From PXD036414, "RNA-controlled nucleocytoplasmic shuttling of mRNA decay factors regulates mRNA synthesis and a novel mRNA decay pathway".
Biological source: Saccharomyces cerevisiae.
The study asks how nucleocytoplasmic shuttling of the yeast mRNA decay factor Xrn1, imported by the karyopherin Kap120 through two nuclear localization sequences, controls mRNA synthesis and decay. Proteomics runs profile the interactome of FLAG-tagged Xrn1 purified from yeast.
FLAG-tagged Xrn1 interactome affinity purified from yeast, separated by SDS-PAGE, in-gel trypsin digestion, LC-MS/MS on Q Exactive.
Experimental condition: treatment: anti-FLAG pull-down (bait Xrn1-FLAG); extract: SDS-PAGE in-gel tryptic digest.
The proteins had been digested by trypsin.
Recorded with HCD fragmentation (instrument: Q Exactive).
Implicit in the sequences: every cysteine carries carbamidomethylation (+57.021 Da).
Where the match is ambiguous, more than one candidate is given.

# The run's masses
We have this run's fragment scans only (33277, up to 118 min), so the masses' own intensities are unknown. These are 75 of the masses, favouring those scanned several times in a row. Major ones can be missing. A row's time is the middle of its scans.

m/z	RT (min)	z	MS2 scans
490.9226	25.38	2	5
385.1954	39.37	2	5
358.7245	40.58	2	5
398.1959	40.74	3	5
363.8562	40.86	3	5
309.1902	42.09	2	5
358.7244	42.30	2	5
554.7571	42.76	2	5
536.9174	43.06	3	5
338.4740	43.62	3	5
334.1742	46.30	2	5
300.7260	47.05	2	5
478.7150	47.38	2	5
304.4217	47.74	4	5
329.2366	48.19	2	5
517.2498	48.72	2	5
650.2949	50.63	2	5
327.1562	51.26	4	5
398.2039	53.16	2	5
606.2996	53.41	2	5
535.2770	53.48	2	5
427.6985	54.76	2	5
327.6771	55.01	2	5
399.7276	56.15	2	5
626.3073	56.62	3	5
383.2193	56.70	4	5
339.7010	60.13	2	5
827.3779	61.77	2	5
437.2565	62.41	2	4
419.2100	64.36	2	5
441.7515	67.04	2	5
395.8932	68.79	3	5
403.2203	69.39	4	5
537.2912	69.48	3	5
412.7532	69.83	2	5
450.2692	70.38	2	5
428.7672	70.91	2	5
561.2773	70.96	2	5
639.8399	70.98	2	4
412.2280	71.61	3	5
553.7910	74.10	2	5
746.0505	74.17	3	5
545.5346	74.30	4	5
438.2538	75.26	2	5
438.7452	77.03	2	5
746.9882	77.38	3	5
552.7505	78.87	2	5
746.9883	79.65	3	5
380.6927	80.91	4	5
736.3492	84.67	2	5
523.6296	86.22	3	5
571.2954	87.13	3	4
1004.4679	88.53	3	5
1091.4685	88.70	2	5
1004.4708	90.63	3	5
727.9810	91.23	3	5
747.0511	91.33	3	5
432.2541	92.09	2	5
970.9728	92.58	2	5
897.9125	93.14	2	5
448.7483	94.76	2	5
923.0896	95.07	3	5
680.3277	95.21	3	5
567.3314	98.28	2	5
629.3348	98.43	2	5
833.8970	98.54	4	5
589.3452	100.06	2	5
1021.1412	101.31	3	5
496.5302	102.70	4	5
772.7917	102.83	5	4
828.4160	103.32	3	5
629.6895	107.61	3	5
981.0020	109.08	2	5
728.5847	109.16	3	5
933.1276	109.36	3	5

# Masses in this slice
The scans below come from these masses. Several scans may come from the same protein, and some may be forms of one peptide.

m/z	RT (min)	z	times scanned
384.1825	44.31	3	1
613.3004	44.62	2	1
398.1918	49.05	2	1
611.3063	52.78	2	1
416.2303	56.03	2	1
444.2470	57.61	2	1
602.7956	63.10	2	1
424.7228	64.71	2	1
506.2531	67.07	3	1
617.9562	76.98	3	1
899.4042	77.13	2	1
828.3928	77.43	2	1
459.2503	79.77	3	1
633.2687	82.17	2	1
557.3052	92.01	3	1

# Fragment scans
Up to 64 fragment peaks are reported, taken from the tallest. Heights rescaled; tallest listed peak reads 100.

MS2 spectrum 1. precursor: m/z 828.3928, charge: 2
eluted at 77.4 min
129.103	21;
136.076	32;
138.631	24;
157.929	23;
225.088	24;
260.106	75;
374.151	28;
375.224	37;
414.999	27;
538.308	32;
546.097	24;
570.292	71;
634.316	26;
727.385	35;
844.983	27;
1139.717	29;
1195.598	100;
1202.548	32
Ions assigned:
  1195.598 y11
  260.106 b2
  570.292 y4
  136.076 Imm-Y
  374.151 b3
  129.103 y1-H2O
First choice: VCNSPGLVGSDPYYK [90%]

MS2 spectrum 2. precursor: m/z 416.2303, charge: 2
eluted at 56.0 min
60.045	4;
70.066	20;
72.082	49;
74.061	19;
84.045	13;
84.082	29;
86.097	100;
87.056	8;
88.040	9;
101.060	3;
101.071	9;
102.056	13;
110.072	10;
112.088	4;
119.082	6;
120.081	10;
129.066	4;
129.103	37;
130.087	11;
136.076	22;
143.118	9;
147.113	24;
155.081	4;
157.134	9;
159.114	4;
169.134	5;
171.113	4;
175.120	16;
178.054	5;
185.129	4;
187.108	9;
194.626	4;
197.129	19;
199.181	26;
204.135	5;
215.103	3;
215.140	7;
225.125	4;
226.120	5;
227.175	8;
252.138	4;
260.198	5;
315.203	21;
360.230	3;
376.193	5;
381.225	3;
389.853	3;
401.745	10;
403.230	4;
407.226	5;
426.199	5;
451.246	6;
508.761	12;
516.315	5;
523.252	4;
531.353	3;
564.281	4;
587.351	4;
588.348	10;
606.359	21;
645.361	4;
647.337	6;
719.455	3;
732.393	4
Ions assigned:
  86.097 Imm-L/I
  72.082 Imm-V
  175.120 y1
  102.056 Imm-E
  84.045 Imm-E-H2O
  187.108 b2
  516.315 y4
  407.226 precursor-H2O^2+
  112.088 Imm-R-NH3
  60.045 Imm-S
  403.230 y3
  159.114 a2
  645.361 y5
  732.393 y6
First choice: VSEIVER [70%]

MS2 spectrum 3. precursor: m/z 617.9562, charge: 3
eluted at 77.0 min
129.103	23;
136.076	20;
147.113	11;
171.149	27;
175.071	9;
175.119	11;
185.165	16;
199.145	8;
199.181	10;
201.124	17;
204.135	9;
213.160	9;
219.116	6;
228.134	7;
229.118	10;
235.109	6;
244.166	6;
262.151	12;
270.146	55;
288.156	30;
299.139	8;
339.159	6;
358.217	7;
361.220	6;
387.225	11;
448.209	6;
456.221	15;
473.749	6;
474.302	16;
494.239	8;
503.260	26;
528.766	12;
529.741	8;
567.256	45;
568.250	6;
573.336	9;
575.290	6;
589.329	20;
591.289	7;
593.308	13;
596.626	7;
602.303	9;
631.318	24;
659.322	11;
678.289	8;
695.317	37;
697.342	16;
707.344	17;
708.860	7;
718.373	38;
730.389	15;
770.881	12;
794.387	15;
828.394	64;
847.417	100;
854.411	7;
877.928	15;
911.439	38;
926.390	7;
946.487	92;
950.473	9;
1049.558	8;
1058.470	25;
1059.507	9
Ions assigned:
  567.256 y5
  911.439 b8
  695.317 y6
  503.260 y5-CH4SO
  1058.470 b9
  631.318 y6-CH4SO
  201.124 a2
  707.344 b6
  456.221 b8^2+
  730.389 y7-CH4SO
  794.387 y7
  593.308 b5
  175.119 y1
  229.118 b2
  494.239 b4
  529.741 b9^2+
  678.289 y6-NH3
  854.411 b7
  596.626 precursor-CH4SO^3+
  339.159 y6-H2O^2+
  575.290 b5-H2O
First choice: DLQHVNFGM(+15.99)VQGM(+15.99)STR [99%]

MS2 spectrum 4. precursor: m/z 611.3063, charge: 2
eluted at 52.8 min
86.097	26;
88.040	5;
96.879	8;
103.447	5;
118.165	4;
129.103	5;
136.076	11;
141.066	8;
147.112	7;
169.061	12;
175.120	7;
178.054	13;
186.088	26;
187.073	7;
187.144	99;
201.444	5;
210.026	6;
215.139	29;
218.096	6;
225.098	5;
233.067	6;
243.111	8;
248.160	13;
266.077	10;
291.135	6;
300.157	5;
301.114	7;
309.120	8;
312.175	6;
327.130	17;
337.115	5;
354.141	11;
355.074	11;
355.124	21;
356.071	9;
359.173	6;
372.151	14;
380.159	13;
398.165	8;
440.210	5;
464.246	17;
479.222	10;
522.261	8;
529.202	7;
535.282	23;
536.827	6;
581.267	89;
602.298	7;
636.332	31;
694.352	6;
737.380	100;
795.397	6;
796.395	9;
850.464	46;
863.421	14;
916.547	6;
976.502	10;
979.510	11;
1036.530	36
Ions assigned:
  737.380 y7
  187.144 int IT-CO
  850.464 y8
  1036.530 y10
  636.332 y6
  215.139 int IT
  186.088 b2
  86.097 Imm-L/I
  535.282 y5
  355.124 b4-NH3
  464.246 y4
  372.151 b4
  169.061 b2-NH3
  979.510 y9
  354.141 b4-H2O
  243.111 b3
  602.298 precursor-H2O^2+
  187.073 int GE
  301.114 int NGE
  175.120 y1
  225.098 b3-H2O
  300.157 int GEI
First choice: ANGEITTASTTR [99%]

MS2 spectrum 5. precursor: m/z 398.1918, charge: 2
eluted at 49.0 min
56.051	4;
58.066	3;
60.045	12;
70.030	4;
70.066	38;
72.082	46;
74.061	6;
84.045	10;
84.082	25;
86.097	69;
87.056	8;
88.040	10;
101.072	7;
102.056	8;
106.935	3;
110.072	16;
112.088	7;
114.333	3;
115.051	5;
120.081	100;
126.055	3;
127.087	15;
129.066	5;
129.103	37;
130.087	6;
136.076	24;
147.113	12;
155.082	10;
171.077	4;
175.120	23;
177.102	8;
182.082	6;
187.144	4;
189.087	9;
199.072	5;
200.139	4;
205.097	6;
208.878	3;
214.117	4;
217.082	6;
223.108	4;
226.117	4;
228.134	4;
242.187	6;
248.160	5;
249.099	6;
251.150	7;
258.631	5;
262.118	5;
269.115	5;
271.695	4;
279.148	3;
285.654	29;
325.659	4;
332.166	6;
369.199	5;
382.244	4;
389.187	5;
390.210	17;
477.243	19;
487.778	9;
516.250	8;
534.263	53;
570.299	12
Ions assigned:
  120.081 Imm-F
  534.263 y6
  175.120 y1
  477.243 y5
  390.210 y4
  60.045 Imm-S
  87.056 a2
  516.250 y6-H2O
  112.088 Imm-R-NH3
  332.166 y7-H2O^2+
  115.051 b2
  389.187 precursor-H2O^2+
  262.118 b3
  258.631 y6-H2O^2+
First choice: GGFGSSGAR [80%]

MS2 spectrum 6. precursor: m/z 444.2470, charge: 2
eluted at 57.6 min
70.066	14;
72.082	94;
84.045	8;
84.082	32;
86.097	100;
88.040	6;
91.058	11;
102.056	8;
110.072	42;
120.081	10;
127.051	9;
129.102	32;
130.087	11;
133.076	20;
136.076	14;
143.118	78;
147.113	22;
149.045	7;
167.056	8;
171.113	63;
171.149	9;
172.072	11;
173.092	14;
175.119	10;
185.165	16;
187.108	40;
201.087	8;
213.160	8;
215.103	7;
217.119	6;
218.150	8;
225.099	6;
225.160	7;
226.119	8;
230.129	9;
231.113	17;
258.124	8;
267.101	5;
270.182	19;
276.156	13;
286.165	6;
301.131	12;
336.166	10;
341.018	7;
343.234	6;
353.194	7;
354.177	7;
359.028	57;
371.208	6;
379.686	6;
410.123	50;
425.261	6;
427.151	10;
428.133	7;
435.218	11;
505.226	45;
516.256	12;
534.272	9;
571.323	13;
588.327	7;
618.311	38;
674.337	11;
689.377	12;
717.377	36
Ions assigned:
  86.097 Imm-L/I
  72.082 Imm-V
  143.118 a2
  171.113 b2
  505.226 y5
  618.311 y6
  717.377 y7
  84.082 Imm-K-NH3
  129.102 y1-H2O
  147.113 y1
  270.182 b3
  185.165 int VL-CO
  276.156 y2
  130.087 y1-NH3
  102.056 Imm-E
  84.045 Imm-E-H2O
  213.160 int VL
  88.040 Imm-D
First choice: AVVLGGDEK [99%]

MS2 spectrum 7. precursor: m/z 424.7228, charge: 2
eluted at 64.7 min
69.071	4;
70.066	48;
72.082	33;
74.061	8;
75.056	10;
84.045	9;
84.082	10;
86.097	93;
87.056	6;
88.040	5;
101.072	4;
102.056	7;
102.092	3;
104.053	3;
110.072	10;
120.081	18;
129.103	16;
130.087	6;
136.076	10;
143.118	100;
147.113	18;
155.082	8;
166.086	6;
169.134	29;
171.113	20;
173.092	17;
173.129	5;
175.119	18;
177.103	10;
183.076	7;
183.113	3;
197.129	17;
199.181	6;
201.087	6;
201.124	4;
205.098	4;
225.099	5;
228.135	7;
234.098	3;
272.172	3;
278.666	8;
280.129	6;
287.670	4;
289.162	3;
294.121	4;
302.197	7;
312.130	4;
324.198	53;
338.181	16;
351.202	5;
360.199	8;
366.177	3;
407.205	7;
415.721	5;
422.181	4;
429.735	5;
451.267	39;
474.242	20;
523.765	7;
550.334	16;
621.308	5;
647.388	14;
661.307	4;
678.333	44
Ions assigned:
  143.118 a2
  86.097 Imm-L/I
  678.333 y6
  474.242 y4
  171.113 b2
  120.081 Imm-F
  175.119 y1
  360.199 y3
  228.135 b3
  87.056 Imm-N
  415.721 precursor-H2O^2+
  621.308 y5
  661.307 y6-NH3
  289.162 y2
First choice: GIGFNANR [99%]

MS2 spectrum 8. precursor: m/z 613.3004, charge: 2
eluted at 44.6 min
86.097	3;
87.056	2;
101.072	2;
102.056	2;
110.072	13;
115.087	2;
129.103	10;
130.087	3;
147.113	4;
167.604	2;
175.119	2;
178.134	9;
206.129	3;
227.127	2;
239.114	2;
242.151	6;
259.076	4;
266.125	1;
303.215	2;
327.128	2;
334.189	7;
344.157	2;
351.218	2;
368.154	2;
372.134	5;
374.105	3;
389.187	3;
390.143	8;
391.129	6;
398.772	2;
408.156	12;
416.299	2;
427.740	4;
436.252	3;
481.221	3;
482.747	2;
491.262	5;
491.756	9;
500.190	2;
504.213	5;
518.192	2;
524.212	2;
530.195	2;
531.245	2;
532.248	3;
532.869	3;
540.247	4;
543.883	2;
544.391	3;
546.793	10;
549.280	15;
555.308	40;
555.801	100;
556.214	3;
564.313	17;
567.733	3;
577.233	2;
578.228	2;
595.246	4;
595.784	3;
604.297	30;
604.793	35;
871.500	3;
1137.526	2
Ions assigned: none
First choice: no reliable match

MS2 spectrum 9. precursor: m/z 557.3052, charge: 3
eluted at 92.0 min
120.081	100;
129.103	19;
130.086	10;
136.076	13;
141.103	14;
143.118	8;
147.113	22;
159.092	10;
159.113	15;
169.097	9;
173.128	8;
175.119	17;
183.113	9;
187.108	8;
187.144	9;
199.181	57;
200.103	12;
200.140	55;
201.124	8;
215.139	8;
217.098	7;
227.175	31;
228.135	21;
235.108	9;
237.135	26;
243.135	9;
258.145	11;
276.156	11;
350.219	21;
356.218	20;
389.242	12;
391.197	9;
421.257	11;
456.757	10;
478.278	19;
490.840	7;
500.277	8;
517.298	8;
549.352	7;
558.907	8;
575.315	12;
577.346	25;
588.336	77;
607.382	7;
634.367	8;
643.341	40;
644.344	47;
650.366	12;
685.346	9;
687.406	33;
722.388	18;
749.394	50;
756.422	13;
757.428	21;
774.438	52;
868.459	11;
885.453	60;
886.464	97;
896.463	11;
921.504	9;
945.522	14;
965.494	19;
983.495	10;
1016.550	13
Ions assigned:
  120.081 Imm-F
  588.336 y5
  774.438 y7
  749.394 b8
  687.406 y6
  237.135 b2
  577.346 b6
  147.113 y1
  350.219 b3
  228.135 int AGV
  129.103 y1-H2O
  478.278 b5
  965.494 b10-H2O
  159.113 int SV-CO
  756.422 y7-H2O
  389.242 y3
  200.103 int AQ
  276.156 y2
  421.257 b4
  896.463 b9
  258.145 y2-H2O
  983.495 b10
  130.086 y1-NH3
  243.135 int IE
  169.097 int SV-H2O
  235.108 int FS
  921.504 y8
  634.367 b7
  215.139 int IE-CO
  500.277 y4-NH3
  187.108 int SV
  517.298 y4
  217.098 int FS-H2O
  549.352 a6
First choice: VHIAGVGDFSVAQIEK [99%]

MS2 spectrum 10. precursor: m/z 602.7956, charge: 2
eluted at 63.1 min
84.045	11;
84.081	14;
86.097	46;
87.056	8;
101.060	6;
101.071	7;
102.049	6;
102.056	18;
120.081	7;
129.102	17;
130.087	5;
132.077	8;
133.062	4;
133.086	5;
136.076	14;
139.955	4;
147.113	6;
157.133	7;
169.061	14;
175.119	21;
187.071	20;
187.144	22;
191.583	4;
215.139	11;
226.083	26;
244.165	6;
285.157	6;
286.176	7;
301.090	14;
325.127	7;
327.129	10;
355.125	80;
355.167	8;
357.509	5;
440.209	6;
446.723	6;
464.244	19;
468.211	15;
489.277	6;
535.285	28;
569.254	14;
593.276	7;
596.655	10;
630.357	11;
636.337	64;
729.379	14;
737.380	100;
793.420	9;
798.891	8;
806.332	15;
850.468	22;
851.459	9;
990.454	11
Relative to scan 4, this peptide measures about 17.02 Da lighter. The peaks in common include scan 4's y1, y4, y5, y6, y7 and y8. Moved by the same mass: that scan's b2 to 169.061, b3 to 226.083, b4 to 355.125.
Ions assigned:
  737.380 y7
  355.125 b4
  636.337 y6
  86.097 Imm-L/I
  535.285 y5
  226.083 b3
  850.468 y8
  187.144 int IT-CO
  175.119 y1
  187.071 int GE
  464.244 y4
  102.056 Imm-E
  468.211 b5
  569.254 b6
  169.061 b2
  84.045 Imm-E-H2O
  215.139 int IT
  327.129 a4
First choice: AN(-17.03)GEITTASTTR [75%]

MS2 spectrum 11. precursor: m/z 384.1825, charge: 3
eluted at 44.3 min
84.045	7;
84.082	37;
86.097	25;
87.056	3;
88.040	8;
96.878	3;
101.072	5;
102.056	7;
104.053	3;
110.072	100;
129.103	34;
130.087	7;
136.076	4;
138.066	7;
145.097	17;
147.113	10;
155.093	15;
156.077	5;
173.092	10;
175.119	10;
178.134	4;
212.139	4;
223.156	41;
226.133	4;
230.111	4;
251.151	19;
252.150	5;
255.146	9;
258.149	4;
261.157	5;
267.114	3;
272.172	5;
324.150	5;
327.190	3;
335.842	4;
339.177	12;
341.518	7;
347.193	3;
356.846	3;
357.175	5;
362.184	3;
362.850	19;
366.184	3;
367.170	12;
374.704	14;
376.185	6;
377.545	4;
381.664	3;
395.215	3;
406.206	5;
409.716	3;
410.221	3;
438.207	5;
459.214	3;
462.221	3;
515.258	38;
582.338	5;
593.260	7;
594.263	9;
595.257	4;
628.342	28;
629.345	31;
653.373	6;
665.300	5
Ions assigned:
  110.072 Imm-H
  84.082 Imm-K-NH3
  86.097 Imm-L/I
  362.850 precursor-CH4SO^3+
  175.119 y1
  88.040 Imm-D
  438.207 y7^2+
  324.150 y5^2+
  406.206 y7-CH4SO^2+
  230.111 y3^2+
  212.139 b2-CH4SO
  395.215 y3-CH4SO
  381.664 y6^2+
  104.053 Imm-M
  459.214 y3
First choice: M(+15.99)KLDTSHM(+15.99)R [95%]

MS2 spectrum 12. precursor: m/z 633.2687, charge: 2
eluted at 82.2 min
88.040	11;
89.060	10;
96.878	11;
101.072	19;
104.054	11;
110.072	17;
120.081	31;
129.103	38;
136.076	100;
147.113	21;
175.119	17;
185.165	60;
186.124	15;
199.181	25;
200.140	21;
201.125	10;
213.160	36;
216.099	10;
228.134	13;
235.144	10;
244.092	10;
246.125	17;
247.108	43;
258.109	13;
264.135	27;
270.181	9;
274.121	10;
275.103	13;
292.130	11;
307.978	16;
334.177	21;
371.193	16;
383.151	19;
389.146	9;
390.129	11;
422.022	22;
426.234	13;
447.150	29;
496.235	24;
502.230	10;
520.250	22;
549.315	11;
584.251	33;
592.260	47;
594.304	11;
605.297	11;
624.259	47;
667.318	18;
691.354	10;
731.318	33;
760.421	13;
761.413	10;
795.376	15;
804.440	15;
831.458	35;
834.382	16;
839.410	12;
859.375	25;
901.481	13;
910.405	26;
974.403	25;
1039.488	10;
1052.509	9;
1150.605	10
Ions assigned:
  136.076 Imm-Y
  624.259 precursor-H2O^2+
  584.251 y4
  731.318 y5
  120.081 Imm-F
  447.150 b4-NH3
  264.135 a2
  910.405 y8-CH4SO
  974.403 y8
  859.375 y7
  520.250 y4-CH4SO
  101.072 a1
  667.318 y5-CH4SO
  175.119 y1
  795.376 y7-CH4SO
  275.103 b2-NH3
  88.040 Imm-D
  390.129 b3-NH3
  104.054 Imm-M
  292.130 b2
  244.092 int DGA
  274.121 b2-H2O
  389.146 b3-H2O
First choice: QYDGAFFM(+15.99)DR [99%]

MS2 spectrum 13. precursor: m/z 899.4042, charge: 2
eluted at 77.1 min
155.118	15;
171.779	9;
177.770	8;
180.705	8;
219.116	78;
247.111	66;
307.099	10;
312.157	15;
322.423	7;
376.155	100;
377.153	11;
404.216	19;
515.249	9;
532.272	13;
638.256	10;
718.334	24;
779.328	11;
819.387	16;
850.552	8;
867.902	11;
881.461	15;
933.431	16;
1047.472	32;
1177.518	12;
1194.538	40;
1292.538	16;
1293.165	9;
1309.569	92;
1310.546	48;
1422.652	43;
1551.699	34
Ions assigned:
  376.155 b3
  1309.569 y12
  219.116 a2
  247.111 b2
  1422.652 y13
  1194.538 y11
  1551.699 y14
  1047.472 y10
  718.334 y7
  404.216 y4
  1292.538 y12-NH3
  933.431 y9
  819.387 y8
  312.157 b3-CH4SO
  532.272 y5
  1177.518 y11-NH3
  515.249 y5-NH3
First choice: M(+15.99)VEIDFNNTGEQGAEK [99%]

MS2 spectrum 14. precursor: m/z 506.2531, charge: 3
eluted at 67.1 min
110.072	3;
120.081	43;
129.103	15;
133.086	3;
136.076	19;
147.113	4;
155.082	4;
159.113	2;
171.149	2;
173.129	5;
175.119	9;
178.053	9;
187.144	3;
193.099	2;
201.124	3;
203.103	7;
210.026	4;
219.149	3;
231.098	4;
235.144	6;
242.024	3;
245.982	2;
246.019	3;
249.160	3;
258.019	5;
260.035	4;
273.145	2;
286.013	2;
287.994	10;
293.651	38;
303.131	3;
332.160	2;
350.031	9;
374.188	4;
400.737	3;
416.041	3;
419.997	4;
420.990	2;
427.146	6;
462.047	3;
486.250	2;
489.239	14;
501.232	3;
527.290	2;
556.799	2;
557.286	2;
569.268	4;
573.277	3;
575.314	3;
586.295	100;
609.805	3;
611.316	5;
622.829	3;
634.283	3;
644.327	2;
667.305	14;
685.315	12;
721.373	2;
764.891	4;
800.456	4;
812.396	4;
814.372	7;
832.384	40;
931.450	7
Ions assigned:
  586.295 y5
  120.081 Imm-F
  832.384 b7
  293.651 y5^2+
  667.305 b6-H2O
  489.239 y4
  685.315 b6
  175.119 y1
  814.372 b7-H2O
  931.450 b8
  569.268 y5-NH3
  155.082 int PG
  573.277 y10^2+
  501.232 b4
  332.160 int PSF
First choice: KNEEPSFVPGQER [99%]

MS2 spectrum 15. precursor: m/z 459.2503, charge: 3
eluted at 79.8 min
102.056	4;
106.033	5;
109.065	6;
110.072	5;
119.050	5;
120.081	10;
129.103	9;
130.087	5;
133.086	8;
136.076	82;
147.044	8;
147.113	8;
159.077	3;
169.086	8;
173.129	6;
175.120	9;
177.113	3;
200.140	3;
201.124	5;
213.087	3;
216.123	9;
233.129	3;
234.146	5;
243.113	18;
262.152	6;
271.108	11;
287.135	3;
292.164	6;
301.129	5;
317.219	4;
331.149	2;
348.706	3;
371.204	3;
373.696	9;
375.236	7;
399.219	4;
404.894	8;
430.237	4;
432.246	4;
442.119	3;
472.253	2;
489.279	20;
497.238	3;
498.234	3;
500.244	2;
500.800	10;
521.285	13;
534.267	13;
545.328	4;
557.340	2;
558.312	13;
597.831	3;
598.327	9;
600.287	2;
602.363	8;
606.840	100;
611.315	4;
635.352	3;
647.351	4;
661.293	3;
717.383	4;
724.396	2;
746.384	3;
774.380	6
Ions assigned:
  606.840 y10^2+
  136.076 Imm-Y
  489.279 y4
  243.113 b2-H2O
  558.312 y9^2+
  500.800 y8^2+
  598.327 y10-NH3^2+
  175.120 y1
  404.894 y10^3+
  602.363 y5
  375.236 y3
  173.129 int LS-CO
  774.380 b6
  262.152 y2
  201.124 int LS
  611.315 int PDREI
  102.056 Imm-E
  498.234 int PDRE
  661.293 b5
  233.129 a2
  597.831 y10-H2O^2+
  746.384 a6
  213.087 int PD
  724.396 int PDREIL
  472.253 y4-NH3
  331.149 b5^2+
First choice: YPDREILNLSR [99%]

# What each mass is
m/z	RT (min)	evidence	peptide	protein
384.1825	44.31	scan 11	M(+15.99)KLDTSHM(+15.99)R	RIO2
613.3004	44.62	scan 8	unlabelled	-
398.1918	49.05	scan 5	GGFGSSGAR (uncertain)	HRB1, if the peptide is right
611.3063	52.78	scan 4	ANGEITTASTTR	BMS1
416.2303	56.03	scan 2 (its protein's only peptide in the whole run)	VSEIVER (uncertain)	POL2, if the peptide is right (rests on one peptide)
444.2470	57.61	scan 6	AVVLGGDEK	BMS1
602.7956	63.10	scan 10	AN(-17.03)GEITTASTTR (uncertain)	BMS1, if the peptide is right
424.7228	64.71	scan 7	GIGFNANR	TSR1
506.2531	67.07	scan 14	KNEEPSFVPGQER	BMS1
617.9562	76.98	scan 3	DLQHVNFGM(+15.99)VQGM(+15.99)STR	YDR341C
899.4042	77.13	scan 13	M(+15.99)VEIDFNNTGEQGAEK	BMS1
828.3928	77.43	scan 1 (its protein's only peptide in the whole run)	VCNSPGLVGSDPYYK	RDH54 (rests on one peptide)
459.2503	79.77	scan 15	YPDREILNLSR	BMS1
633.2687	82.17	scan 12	QYDGAFFM(+15.99)DR	HRB1
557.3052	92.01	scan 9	VHIAGVGDFSVAQIEK	BMS1

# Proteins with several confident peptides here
- Scans 4, 6, 9, 13, 14 and 15: 6 peptides of Ribosome biogenesis protein BMS1 (BMS1, Q08965). These scans cover residues 215-225, 288-303, 331-342, 378-390, 496-511 and 1099-1107 of its 1183 residues. Scan 10 may belong here too.